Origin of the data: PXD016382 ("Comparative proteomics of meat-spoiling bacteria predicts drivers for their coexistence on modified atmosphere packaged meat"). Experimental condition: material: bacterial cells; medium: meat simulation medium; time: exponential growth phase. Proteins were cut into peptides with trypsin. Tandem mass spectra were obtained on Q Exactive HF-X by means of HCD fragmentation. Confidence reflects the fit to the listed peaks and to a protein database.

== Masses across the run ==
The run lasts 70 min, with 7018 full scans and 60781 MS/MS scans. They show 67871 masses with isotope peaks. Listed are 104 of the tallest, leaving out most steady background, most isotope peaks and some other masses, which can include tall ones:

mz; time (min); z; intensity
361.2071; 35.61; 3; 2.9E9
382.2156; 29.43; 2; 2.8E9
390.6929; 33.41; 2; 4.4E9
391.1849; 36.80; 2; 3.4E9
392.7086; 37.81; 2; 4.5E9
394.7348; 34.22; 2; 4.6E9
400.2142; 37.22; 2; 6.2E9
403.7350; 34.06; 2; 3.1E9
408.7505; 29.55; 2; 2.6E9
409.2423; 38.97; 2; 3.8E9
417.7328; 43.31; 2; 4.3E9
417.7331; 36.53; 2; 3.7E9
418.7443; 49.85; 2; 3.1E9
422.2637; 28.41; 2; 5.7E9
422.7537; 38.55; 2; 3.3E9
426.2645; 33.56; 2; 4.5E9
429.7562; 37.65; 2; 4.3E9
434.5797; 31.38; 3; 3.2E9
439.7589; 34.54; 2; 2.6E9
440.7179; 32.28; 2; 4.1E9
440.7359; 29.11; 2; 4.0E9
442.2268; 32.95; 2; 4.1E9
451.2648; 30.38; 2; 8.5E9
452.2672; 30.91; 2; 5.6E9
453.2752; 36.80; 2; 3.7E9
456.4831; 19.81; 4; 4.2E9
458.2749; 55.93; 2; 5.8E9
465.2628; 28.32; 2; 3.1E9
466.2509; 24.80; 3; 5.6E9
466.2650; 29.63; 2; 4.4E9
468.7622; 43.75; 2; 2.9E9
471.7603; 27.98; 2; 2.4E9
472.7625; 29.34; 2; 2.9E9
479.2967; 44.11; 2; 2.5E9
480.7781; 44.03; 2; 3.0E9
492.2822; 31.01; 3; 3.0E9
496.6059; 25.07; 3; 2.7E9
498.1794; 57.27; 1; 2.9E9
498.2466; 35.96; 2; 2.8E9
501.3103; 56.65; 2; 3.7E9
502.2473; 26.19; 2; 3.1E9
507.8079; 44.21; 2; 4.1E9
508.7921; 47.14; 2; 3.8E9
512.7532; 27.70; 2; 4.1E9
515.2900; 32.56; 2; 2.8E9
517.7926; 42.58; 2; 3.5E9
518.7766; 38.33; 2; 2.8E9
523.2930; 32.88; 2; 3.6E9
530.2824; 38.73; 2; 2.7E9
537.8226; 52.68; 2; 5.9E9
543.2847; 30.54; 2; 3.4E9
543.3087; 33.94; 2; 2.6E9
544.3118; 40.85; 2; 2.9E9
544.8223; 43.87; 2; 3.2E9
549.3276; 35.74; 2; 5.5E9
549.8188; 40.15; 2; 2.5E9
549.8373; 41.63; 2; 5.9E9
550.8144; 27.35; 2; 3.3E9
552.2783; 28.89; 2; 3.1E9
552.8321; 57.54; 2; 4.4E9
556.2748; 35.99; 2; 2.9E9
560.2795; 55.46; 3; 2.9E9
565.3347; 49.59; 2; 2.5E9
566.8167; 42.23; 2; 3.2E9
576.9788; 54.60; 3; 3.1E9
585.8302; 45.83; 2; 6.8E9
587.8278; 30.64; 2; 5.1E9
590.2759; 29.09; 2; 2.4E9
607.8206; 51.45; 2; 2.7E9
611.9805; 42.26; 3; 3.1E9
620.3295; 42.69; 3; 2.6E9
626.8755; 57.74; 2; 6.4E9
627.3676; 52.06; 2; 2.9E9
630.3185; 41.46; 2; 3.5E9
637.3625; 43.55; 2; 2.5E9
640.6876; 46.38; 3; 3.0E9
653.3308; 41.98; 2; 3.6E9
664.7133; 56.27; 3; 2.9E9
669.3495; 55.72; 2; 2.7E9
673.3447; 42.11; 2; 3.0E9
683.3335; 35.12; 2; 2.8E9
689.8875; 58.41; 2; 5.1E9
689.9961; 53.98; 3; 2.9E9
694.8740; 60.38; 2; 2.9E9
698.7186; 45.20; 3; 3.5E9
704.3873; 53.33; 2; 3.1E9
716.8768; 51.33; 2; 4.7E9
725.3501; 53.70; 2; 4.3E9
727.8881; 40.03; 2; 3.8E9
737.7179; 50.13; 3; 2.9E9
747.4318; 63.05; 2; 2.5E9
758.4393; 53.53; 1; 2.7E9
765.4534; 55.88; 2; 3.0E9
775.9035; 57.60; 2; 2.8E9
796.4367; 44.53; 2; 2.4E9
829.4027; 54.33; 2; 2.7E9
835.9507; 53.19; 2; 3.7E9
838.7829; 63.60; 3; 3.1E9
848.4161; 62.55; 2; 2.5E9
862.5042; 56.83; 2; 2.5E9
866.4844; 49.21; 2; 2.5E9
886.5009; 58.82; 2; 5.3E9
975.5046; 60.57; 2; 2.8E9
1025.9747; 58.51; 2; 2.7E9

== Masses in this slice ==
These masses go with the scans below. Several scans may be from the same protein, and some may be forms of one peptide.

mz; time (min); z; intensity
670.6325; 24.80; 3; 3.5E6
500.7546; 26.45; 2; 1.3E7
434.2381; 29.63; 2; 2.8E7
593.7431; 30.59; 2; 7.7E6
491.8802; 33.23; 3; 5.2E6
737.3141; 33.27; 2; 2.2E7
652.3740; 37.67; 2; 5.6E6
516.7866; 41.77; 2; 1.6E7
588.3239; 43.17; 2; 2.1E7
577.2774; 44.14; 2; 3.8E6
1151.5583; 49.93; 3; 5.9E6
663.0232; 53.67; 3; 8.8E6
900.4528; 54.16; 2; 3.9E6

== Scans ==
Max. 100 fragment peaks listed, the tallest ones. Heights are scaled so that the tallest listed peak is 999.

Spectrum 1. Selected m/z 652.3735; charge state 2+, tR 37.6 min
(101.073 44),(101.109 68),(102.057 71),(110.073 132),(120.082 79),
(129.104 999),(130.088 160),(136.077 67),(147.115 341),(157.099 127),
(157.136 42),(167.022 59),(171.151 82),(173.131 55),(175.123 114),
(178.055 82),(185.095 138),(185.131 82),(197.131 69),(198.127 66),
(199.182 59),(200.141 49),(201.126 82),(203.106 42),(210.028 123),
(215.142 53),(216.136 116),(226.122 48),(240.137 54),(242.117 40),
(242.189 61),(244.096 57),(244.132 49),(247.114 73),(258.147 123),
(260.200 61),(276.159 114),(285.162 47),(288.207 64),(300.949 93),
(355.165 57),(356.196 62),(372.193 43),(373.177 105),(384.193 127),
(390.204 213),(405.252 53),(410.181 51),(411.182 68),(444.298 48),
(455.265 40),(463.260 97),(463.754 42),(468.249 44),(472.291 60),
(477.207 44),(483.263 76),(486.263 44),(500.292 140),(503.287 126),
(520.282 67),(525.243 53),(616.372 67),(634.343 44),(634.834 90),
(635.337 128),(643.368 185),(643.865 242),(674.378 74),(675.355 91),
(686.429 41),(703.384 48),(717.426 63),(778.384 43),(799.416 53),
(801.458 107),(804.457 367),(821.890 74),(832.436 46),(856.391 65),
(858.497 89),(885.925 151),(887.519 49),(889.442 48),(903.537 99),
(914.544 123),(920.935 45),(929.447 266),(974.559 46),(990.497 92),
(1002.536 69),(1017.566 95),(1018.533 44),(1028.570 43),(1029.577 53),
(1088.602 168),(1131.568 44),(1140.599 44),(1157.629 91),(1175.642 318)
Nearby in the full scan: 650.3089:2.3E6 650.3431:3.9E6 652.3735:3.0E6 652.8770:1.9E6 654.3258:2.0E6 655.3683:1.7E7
Peptide: KSANVSTLLNEK (prob. 99%)
From: LCP family protein (KII88_08605, A0AB35G1X0)
Peaks accounted for: {"y1-H2O": 129.104, "y7": 804.457, "y1": 147.115, "y11": 1175.642, "precursor-NH3++": 643.865, "y3": 390.204, "precursor-H2O++": 643.368, "y10": 1088.602, "y1-NH3": 130.088, "b5": 500.292, "b4-NH3": 384.193, "y4": 503.287, "b9": 914.544, "y2-H2O": 258.147, "b2": 216.136, "y2": 276.159, "b8": 801.458, "y3-NH3": 373.177, "y8": 903.537, "y9": 1017.566, "b11": 1157.629, "b5-NH3": 483.263, "imm. E": 102.057, "a1": 101.109, "y5": 616.372, "b2-H2O": 198.127, "y6": 717.426, "a5": 472.291, "b10 iso1": 1029.577, "b6-H2O++": 285.162, "y4-NH3": 486.263, "b11-NH3": 1140.599, "b10": 1028.570, "y3-H2O": 372.193}

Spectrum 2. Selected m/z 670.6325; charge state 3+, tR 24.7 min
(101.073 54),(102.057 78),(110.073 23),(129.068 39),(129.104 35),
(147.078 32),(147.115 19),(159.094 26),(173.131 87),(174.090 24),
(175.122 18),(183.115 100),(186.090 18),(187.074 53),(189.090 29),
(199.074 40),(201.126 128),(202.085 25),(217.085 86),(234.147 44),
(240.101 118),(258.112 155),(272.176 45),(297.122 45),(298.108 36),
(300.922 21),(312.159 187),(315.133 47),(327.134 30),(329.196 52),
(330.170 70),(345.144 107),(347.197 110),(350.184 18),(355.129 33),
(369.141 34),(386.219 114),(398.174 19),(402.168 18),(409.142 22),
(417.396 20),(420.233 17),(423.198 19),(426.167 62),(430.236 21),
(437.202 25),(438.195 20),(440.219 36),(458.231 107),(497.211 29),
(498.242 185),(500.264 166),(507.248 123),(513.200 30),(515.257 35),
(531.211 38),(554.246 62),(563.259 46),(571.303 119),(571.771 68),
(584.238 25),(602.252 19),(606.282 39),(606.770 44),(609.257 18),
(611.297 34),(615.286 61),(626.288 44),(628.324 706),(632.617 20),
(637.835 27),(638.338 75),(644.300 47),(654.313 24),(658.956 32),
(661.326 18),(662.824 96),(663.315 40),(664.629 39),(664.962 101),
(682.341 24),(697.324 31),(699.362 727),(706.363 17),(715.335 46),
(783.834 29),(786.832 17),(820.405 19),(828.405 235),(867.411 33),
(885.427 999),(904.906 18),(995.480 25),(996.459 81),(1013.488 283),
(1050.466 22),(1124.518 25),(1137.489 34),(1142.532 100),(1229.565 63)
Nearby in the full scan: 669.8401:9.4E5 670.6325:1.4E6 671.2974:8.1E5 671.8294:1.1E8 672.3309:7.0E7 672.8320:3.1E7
Peptide: NSNKYEHSDDNGQTWSK (prob. 90%)
From: LCP family protein (KII88_08605, A0AB35G1X0)
Peaks accounted for: {"precursor-NH3+++": 664.962, "imm. E": 102.057, "imm. Q": 101.073, "y2": 234.147, "precursor-H2O+++": 664.629, "y1-H2O": 129.104, "y10": 1137.489, "y13++": 783.834, "imm. W": 159.094, "b7++": 437.202, "b2": 202.085, "a2": 174.090, "imm. H": 110.073, "y9": 1050.466, "y16+++": 632.617, "y7": 820.405, "y1": 147.115, "y15++": 904.906, "y3": 420.233, "y6": 706.363, "b14-H2O++": 786.832}

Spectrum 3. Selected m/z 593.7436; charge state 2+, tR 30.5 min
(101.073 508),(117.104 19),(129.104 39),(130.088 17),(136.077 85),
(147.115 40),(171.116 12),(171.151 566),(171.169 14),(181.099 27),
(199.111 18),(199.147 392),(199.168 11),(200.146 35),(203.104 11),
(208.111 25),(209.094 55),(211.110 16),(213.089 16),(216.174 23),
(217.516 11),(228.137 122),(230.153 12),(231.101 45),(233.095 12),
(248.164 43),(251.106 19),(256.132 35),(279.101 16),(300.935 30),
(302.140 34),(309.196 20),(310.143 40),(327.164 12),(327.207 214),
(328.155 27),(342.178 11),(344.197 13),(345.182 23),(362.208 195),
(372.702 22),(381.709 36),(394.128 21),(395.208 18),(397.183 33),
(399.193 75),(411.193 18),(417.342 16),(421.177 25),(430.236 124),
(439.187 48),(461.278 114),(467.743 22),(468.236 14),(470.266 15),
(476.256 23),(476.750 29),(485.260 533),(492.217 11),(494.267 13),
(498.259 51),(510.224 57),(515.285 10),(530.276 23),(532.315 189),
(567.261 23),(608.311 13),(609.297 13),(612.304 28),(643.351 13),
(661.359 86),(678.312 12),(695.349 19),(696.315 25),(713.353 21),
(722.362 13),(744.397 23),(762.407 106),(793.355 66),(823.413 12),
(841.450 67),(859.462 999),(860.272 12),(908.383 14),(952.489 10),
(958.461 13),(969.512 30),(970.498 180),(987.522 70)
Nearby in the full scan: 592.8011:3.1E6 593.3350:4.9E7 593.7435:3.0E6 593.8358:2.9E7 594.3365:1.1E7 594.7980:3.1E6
Peptide: YDDPEGDYGR (prob. 90%)
From: LCP family protein (KII88_08605, A0AB35G1X0)
Peaks accounted for: {"imm. Y": 136.077, "y7": 793.355, "y7++": 397.183, "y5": 567.261, "b3": 394.128, "a2": 251.106, "y3": 395.208, "b2": 279.101, "y8": 908.383}

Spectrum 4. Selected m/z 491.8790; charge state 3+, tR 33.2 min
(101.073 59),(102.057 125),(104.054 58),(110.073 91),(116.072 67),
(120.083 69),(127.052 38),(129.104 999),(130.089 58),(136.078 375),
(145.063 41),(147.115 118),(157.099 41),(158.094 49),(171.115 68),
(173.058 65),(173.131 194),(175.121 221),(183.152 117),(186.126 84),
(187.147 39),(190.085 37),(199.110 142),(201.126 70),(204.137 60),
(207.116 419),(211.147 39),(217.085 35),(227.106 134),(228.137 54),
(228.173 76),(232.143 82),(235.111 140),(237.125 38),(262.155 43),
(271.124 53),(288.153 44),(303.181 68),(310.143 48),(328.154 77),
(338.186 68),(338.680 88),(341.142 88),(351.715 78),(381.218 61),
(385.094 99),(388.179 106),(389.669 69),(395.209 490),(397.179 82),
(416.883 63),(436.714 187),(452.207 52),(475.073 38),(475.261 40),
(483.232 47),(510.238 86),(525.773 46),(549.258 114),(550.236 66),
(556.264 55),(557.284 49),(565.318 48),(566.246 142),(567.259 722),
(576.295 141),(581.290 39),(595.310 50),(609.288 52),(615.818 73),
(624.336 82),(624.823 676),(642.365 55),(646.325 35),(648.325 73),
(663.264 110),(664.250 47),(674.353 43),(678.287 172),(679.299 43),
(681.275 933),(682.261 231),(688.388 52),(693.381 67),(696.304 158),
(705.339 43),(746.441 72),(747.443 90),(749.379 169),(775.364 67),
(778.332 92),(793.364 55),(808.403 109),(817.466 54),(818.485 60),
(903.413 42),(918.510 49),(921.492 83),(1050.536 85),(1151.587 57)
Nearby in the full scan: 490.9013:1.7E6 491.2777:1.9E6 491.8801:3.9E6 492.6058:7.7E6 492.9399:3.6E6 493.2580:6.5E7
Against scan 3, the neutral mass is about 287.14 Da heavier. Recurring here: that scan's y3, y5, y7 and y7++. Moved by the same mass: scan 3's b2 to 566.246 (b4 here), b3 to 681.275 (b5 here).
Peptide: MRYDDPEGDYGR (prob. 99%)
From: LCP family protein (KII88_08605, A0AB35G1X0)
Peaks accounted for: {"b5": 681.275, "y5": 567.259, "y3": 395.209, "imm. Y": 136.078, "y1": 175.121, "y6-H2O": 678.287, "y6": 696.304, "b4": 566.246, "imm. E": 102.057, "b5-H2O": 663.264, "y7-H2O++": 388.179, "b6": 778.332, "b5++": 341.142, "y4": 510.238, "y2": 232.143, "y7++": 397.179, "b6++": 389.669, "y5-NH3": 550.236, "imm. M": 104.054, "y7": 793.364, "b2-NH3": 271.124, "y1-NH3": 158.094, "b5-NH3": 664.250, "b2": 288.153}
Probable co-eluting peptide: KVPTEIDQKFDR [z=3] - b2 228.173, y4 565.318, y5 693.381, y6 808.403, y7 921.492, y8 1050.536, y9 1151.587

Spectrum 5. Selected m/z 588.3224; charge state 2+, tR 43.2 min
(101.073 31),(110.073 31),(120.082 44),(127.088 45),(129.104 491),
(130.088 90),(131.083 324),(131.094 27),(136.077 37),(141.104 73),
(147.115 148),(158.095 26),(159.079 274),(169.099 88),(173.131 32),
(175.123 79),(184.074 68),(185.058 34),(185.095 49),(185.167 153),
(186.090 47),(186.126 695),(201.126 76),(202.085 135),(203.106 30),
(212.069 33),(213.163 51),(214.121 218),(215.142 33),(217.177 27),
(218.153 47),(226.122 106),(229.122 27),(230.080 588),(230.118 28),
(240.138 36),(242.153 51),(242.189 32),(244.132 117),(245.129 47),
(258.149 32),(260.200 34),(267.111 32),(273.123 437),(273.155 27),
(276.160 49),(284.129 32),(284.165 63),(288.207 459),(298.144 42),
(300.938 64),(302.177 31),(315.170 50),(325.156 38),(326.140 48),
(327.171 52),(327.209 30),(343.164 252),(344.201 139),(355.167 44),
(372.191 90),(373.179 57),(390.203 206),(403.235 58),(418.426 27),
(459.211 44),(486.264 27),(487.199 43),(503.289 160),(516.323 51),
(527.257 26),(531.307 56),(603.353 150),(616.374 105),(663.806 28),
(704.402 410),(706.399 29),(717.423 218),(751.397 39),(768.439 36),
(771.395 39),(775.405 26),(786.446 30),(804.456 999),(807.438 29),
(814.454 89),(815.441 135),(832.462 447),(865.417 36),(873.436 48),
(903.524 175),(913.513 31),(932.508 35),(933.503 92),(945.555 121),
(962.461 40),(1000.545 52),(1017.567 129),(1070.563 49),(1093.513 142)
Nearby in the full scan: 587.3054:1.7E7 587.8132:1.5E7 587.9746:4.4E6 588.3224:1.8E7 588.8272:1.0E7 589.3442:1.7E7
Against scan 1, the neutral mass is about 128.10 Da lighter. The peaks in common include scan 1's y2, y3, y4, y5, y6, y7, y8 and y9. Shifted by that mass: scan 1's b5 to 372.191 (b4 here), b9 to 786.446 (b8 here).
Peptide: SANVSTLLNEK (prob. 99%)
From: LCP family protein (KII88_08605, A0AB35G1X0)
Peaks accounted for: {"y7": 804.456, "y1-H2O": 129.104, "b3": 273.123, "a2": 131.083, "b2": 159.079, "y6": 717.423, "y3": 390.203, "y8": 903.524, "y4": 503.289, "y1": 147.115, "y9": 1017.567, "y5": 616.374, "b4": 372.191, "y1-NH3": 130.088, "int(STL-H2O)": 284.165, "y3-NH3": 373.179, "y9-NH3": 1000.545, "y2": 276.160, "a3": 245.129, "b4-NH3": 355.167, "b8-H2O": 768.439, "y2-H2O": 258.149, "int(STL)": 302.177, "b8": 786.446, "y4-NH3": 486.264}

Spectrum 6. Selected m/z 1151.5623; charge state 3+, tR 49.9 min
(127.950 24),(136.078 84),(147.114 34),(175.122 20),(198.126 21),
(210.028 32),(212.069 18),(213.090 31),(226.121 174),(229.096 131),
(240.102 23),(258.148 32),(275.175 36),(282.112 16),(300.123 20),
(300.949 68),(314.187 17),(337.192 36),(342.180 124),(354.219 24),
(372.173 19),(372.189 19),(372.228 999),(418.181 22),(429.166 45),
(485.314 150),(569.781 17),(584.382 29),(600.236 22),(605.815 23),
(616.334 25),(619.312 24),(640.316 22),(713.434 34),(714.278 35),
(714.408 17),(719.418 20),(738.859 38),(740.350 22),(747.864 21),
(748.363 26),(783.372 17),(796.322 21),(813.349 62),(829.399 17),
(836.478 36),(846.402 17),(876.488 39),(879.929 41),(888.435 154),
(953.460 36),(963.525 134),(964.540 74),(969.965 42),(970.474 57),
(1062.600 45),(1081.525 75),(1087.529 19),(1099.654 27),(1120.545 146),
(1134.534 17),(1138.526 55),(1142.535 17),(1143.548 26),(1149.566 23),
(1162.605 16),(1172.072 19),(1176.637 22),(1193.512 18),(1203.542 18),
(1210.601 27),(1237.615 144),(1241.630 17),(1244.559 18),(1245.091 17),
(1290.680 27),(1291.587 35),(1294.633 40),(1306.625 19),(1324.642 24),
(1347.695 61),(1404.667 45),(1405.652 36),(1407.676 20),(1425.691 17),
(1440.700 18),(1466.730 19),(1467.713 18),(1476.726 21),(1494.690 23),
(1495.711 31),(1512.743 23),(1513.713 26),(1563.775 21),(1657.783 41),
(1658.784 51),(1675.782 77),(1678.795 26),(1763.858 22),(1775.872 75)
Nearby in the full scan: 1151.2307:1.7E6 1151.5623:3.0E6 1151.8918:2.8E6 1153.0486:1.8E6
Peptide: NNIITEHMQGVSTSYPDSEGNNVSYEVIPQK at M+2 (prob. 99%)
From: LCP family protein (KII88_08605, A0AB35G1X0)
Peaks accounted for: {"y3": 372.228, "int(PQ)": 226.121, "y16++": 888.435, "y4": 485.314, "b10-H2O": 1120.545, "b11": 1237.615, "y8": 963.525, "b2": 229.096, "b3": 342.180, "imm. Y": 136.078, "b15": 1675.782, "y16": 1775.872, "b9": 1081.525, "y12": 1347.695, "y17++ iso1": 970.474, "b10": 1138.526, "b15-NH3": 1658.784, "int(PDSE)": 429.166, "y9": 1062.600, "y17++": 969.965, "y16-NH3++": 879.929, "b15-H2O": 1657.783, "y7": 876.488, "b8": 953.460, "y2": 275.175, "y6": 713.434, "y1": 147.114, "y2-NH3": 258.148, "b14-NH3": 1495.711, "int(PD)": 213.090, "y5": 584.382, "y11": 1290.680, "y15": 1678.795, "b14-NH3++": 748.363, "b12": 1324.642, "y3-H2O": 354.219, "b11++": 619.312, "b14": 1512.743, "b14-H2O": 1494.690, "y10": 1176.637, "y13": 1476.726, "y14": 1563.775, "b14-H2O++": 747.864, "int(PQ-CO)": 198.126, "int(PDS)": 300.123, "b13-H2O": 1407.676, "b12-H2O": 1306.625, "int(QGVS)": 372.189, "b2-NH3": 212.069, "b23++": 1244.559, "b13": 1425.691, "b15-H2O++": 829.399, "a3": 314.187, "b10++": 569.781, "int(PDS-H2O)": 282.112}

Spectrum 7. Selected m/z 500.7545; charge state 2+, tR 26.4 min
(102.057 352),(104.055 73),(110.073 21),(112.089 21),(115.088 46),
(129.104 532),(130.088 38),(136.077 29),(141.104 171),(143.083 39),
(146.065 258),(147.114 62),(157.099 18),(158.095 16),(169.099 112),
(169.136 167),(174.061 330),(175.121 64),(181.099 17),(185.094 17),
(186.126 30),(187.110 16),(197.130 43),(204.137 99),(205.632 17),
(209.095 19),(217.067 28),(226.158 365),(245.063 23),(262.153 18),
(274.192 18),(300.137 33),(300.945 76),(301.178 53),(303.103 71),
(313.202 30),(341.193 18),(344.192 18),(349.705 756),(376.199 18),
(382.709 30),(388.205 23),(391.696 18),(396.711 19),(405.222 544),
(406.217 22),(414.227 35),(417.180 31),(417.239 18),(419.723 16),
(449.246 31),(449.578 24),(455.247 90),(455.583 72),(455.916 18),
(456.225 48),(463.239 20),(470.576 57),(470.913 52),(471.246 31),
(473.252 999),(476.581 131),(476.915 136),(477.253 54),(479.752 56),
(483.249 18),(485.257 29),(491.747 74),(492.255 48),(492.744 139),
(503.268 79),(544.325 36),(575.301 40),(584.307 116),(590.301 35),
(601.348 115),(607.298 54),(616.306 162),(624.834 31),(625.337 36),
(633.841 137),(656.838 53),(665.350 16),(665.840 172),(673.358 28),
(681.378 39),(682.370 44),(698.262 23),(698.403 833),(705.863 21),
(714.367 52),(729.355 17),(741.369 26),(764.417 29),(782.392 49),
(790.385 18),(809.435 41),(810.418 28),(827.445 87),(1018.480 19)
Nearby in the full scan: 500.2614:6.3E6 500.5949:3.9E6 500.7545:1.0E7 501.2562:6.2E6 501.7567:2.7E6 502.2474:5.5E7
Peptide: [Acetyl]-MEPKPNSR (prob. 99%)
From: LCP family protein (KII88_08605, A0AB35G1X0)
Peaks accounted for: {"y4": 473.252, "y6": 698.403, "y6++": 349.705, "y7-H2O++": 405.222, "int(PK)": 226.158, "imm. E": 102.057, "b1": 174.061, "a1": 146.065, "y5": 601.348, "y7": 827.445, "precursor-H2O++": 491.747, "imm. M": 104.055, "b2": 303.103, "y1": 175.121, "b5-H2O": 607.298, "y5++": 301.178, "y4-NH3": 456.225, "y7-H2O": 809.435, "y6-NH3": 681.378, "y7++": 414.227, "y7-NH3": 810.418, "imm. R-NH3": 112.089, "y3": 376.199, "y2": 262.153, "y6-NH3++": 341.193, "y1-NH3": 158.095}

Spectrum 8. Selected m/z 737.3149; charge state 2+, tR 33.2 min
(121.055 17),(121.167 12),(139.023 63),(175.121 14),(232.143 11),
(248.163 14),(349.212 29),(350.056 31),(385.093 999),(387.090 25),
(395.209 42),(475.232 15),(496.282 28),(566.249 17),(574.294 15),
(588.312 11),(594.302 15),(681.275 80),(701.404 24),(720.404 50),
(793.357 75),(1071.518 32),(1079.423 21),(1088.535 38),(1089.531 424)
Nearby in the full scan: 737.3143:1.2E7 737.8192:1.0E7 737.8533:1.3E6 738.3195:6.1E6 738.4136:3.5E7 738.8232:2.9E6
The same neutral mass as scan 4, at another charge and at about the same time. Shared peaks include that scan's b4, b5, y1, y2, y3 and y7.
Peptide: MRYDDPEGDYGR (prob. 90%)
From: LCP family protein (KII88_08605, A0AB35G1X0)
Peaks accounted for: {"b5": 681.275, "y7": 793.357, "y3": 395.209, "b9": 1079.423, "b4": 566.249, "y1": 175.121, "y2": 232.143}

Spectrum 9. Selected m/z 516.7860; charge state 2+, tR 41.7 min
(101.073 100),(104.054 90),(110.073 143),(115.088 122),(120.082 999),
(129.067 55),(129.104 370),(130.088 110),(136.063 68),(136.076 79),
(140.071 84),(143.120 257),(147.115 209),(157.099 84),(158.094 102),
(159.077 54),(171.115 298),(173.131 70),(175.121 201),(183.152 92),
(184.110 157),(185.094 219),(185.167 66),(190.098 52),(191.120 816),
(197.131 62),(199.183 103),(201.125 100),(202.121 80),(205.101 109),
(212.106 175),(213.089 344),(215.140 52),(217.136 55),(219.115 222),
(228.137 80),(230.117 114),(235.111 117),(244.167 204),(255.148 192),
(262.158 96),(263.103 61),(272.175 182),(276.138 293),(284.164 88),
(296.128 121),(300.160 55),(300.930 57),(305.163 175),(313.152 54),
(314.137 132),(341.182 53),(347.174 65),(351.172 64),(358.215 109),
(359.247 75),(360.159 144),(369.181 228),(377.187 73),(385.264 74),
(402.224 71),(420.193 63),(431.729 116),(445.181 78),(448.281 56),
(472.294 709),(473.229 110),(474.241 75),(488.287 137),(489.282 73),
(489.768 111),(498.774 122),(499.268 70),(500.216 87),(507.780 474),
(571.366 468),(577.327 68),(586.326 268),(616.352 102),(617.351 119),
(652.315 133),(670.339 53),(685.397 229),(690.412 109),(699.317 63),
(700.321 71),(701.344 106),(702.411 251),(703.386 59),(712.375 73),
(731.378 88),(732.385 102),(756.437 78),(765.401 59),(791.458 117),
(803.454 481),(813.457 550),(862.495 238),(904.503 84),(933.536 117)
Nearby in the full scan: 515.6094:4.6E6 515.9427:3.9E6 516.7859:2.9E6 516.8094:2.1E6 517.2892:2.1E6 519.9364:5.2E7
Peptide: QTTMVSLPR (prob. 99%)
From: LCP family protein (KII88_08605, A0AB35G1X0)
Peaks accounted for: {"y4": 472.294, "y7": 803.454, "precursor-H2O++": 507.780, "y5": 571.366, "b2-NH3": 213.089, "y6": 702.411, "y1": 175.121, "y2-NH3": 255.148, "y2": 272.175, "b2-H2O": 212.106, "b3-NH3": 314.137, "b2": 230.117, "y1-NH3": 158.094, "a1": 101.073, "imm. M": 104.054, "y8": 904.503, "y4-NH3++": 228.137, "a2": 202.121, "b4-NH3": 445.181, "y3": 385.264, "b3-H2O": 313.152}
Probable co-eluting peptide: VAATLETTVK [z=2] - y1 147.115, b2 171.115, y4 448.281, y5 577.327, y6 690.412, y7 791.458, y8 862.495, y9 933.536

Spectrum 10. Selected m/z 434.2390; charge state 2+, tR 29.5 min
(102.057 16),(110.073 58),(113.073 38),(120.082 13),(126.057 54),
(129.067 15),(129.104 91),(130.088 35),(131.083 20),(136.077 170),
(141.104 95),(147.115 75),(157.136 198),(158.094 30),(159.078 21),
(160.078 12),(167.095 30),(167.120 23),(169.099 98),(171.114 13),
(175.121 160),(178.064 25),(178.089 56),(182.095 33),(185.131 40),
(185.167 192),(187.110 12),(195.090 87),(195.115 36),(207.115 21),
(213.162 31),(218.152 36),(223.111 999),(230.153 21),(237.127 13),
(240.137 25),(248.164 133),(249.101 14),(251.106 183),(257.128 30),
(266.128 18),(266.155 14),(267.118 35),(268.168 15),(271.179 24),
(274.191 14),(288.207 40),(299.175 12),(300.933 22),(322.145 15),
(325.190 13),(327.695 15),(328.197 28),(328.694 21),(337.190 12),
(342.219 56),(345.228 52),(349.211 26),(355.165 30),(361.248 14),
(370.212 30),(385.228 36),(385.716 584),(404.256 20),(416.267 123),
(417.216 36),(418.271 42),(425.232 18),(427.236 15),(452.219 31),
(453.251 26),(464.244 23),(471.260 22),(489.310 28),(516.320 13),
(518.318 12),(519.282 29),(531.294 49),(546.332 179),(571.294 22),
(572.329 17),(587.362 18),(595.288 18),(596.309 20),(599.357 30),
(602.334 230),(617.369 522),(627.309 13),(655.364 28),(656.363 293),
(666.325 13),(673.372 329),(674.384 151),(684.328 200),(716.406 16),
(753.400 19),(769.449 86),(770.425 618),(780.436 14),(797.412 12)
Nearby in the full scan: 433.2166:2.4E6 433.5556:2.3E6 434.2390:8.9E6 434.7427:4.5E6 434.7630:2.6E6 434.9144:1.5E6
Peptide: SYAGAGLTK (prob. 99%)
From: LCP family protein (KII88_08605, A0AB35G1X0)
Peaks accounted for: {"a2": 223.111, "y7": 617.369, "b2": 251.106, "y6": 546.332, "imm. Y": 136.077, "y2": 248.164, "y1-H2O": 129.104, "y1": 147.115, "y4": 418.271, "y1-NH3": 130.088, "y7-H2O": 599.357, "int(AGAG)": 257.128, "y5": 489.310, "y2-H2O": 230.153, "precursor-H2O++": 425.232, "b3": 322.145, "y3": 361.248, "y8": 780.436, "int(GAGL)": 299.175}
Probable co-eluting peptide: ALGYDTTK [z=2] - b2 185.131, y3 349.211, y4 464.244, y5 627.309, y6 684.328, y7 797.412

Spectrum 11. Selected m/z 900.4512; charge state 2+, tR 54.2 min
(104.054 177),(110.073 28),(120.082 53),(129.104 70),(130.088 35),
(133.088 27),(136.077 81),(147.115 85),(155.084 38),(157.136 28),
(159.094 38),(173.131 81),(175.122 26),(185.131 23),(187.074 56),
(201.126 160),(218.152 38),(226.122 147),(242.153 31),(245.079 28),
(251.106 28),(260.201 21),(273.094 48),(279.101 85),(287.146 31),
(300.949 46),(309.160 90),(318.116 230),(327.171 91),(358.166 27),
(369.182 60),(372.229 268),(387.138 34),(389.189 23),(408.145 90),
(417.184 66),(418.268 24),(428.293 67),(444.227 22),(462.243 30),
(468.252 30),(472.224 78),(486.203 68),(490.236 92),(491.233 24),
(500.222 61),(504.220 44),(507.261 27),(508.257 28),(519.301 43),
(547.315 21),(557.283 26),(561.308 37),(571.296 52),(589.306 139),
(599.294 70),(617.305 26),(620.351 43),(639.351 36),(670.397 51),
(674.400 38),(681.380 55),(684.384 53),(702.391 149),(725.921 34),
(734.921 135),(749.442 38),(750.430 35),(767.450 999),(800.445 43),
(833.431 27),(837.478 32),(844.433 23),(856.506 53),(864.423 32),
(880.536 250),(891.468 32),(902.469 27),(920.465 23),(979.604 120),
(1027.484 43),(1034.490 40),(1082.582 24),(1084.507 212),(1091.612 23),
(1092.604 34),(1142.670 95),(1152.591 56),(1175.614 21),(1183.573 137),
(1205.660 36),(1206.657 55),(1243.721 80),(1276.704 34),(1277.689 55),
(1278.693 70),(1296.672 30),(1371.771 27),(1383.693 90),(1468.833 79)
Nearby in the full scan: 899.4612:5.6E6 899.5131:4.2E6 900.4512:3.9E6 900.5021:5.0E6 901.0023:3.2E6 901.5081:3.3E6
Peptide: DAMVSIVGYEDTFPQK (prob. 90%)
From: LCP family protein (KII88_08605, A0AB35G1X0)
Peaks accounted for: {"y3": 372.229, "b3": 318.116, "y9": 1084.507, "imm. M": 104.054, "a6": 589.306, "y10": 1183.573, "int(YED)": 408.145, "y12": 1383.693, "y1": 147.115, "imm. Y": 136.077, "b6-H2O": 599.294, "y1-H2O": 129.104, "b5-H2O": 486.203, "b4": 417.184, "b2": 187.074, "imm. F": 120.082, "b5": 504.220, "y8": 1027.484, "y4": 519.301, "y5": 620.351, "y1-NH3": 130.088, "y7": 864.423, "y11": 1296.672, "b6": 617.305, "a4": 389.189}

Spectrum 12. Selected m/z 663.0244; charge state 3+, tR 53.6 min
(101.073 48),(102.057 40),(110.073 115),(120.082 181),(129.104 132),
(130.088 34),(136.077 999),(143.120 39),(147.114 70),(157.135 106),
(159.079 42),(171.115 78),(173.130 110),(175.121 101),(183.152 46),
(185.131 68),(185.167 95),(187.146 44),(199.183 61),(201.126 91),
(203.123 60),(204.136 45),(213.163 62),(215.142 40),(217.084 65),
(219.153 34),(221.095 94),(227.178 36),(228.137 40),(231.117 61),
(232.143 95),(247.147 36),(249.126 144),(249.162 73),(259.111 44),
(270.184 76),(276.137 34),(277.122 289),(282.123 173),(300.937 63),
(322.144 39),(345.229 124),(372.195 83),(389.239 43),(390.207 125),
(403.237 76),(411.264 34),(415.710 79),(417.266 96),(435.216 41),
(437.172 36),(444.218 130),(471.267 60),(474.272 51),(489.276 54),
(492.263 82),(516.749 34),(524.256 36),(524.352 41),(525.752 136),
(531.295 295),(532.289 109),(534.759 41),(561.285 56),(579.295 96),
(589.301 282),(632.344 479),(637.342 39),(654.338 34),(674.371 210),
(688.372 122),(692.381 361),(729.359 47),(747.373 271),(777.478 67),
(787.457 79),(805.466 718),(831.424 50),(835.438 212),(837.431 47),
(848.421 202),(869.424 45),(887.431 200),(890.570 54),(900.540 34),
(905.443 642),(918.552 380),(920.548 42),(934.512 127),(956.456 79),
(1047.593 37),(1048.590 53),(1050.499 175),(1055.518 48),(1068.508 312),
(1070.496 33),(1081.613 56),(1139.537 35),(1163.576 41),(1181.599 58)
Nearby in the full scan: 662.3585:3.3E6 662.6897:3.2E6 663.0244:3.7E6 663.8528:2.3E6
Peptide: SGHPISILLYGTDTGELGR at M+1 (prob. 99%)
From: LCP family protein (KII88_08605, A0AB35G1X0)
Peaks accounted for: {"imm. Y": 136.077, "b8": 805.466, "y9": 905.443, "y6": 632.344, "b9": 918.552, "b7": 692.381, "y10": 1068.508, "y5": 531.295, "y7": 747.373, "b7-H2O": 674.371, "y8": 848.421, "y9-H2O": 887.431, "y10-H2O": 1050.499, "b3": 282.123, "y10-H2O++": 525.752, "y9-H2O++": 444.218, "y3": 345.229, "imm. H": 110.073, "int(IS-CO)": 173.130, "y1": 175.121, "b6": 579.295, "y2": 232.143, "int(YG)": 221.095, "int(IS)": 201.126, "b5": 492.263, "y8-H2O++": 415.710, "b8-H2O": 787.457, "int(LG)": 171.115, "b8++": 403.237, "int(TD)": 217.084, "int(IL-CO)": 199.183, "y11": 1181.599, "b10": 1081.613, "b6-H2O": 561.285, "y4": 474.272, "y7-H2O": 729.359, "int(GT)": 159.079, "int(PISIL)": 524.352, "y11-H2O": 1163.576, "y10++": 534.759, "imm. E": 102.057, "int(LG-CO)": 143.120, "int(YGT)": 322.144, "int(YGTD)": 437.172, "int(IL)": 227.178, "b9-H2O": 900.540, "int(PISI)": 411.264}

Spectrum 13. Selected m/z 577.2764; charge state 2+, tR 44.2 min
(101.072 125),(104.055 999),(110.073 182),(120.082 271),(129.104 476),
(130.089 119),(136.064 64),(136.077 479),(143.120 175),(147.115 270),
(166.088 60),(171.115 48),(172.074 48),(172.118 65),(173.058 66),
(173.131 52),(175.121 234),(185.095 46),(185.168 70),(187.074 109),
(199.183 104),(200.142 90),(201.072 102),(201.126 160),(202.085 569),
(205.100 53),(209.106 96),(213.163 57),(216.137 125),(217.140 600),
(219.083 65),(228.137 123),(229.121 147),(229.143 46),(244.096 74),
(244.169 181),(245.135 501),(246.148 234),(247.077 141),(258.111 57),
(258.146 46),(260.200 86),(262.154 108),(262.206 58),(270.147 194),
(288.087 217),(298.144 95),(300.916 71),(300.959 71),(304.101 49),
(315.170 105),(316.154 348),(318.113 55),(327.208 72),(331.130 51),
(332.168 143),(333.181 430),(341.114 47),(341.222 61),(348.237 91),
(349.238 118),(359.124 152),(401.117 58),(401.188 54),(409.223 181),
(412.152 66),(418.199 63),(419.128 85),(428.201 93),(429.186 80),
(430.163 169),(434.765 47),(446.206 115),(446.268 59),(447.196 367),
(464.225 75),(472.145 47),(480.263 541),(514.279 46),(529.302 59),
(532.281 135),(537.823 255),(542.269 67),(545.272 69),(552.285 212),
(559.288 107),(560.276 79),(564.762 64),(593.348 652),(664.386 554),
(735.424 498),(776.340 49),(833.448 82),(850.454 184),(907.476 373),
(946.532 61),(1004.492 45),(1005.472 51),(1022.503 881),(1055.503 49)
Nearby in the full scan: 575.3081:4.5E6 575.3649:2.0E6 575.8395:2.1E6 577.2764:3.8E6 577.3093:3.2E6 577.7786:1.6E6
Peptide: MN[Deamidated]GDAALAFSR (prob. 99%)
From: LCP family protein (KII88_08605, A0AB35G1X0)
Peaks accounted for: {"imm. M": 104.055, "y10": 1022.503, "y5": 593.348, "y6": 664.386, "y4": 480.263, "y7": 735.424, "y9": 907.476, "imm. F": 120.082, "y1": 175.121, "int(N[Deamidated]GD)": 288.087, "y8": 850.454, "y3": 409.223, "int(N[Deamidated]GDA)": 359.124, "b2": 247.077, "y2": 262.154, "b4": 419.128, "int(GDA)": 244.096, "int(AALA)": 327.208, "a2": 219.083, "b4-H2O": 401.117, "int(DAA)": 258.111, "y10-NH3": 1005.472, "b3": 304.101, "y10-H2O": 1004.492}

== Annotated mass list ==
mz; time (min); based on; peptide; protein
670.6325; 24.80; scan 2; NSNKYEHSDDNGQTWSK; LCP family protein (A0AB35G1X0)
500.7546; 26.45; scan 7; [Acetyl]-MEPKPNSR; LCP family protein (A0AB35G1X0)
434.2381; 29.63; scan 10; SYAGAGLTK; LCP family protein (A0AB35G1X0)
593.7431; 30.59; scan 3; YDDPEGDYGR; LCP family protein (A0AB35G1X0)
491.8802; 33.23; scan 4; MRYDDPEGDYGR; LCP family protein (A0AB35G1X0)
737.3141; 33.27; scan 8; MRYDDPEGDYGR; LCP family protein (A0AB35G1X0)
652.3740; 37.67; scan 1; KSANVSTLLNEK; LCP family protein (A0AB35G1X0)
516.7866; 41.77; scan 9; QTTMVSLPR; LCP family protein (A0AB35G1X0)
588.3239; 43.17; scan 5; SANVSTLLNEK; LCP family protein (A0AB35G1X0)
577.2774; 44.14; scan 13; MN[Deamidated]GDAALAFSR; LCP family protein (A0AB35G1X0)
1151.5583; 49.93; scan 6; NNIITEHMQGVSTSYPDSEGNNVSYEVIPQK at M+2; LCP family protein (A0AB35G1X0)
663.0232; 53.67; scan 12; SGHPISILLYGTDTGELGR at M+1; LCP family protein (A0AB35G1X0)
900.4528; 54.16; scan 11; DAMVSIVGYEDTFPQK; LCP family protein (A0AB35G1X0)

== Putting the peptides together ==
- Scans 1, 2, 3, 4, 5, 6, 7, 8, 9, 10, 11, 12 and 13: 12 peptides of LCP family protein (KII88_08605, A0AB35G1X0). These scans cover residues 1-8, 52-60, 70-88, 108-132, 206-222, 227-249, 263-274 and 304-334 of its 388 residues.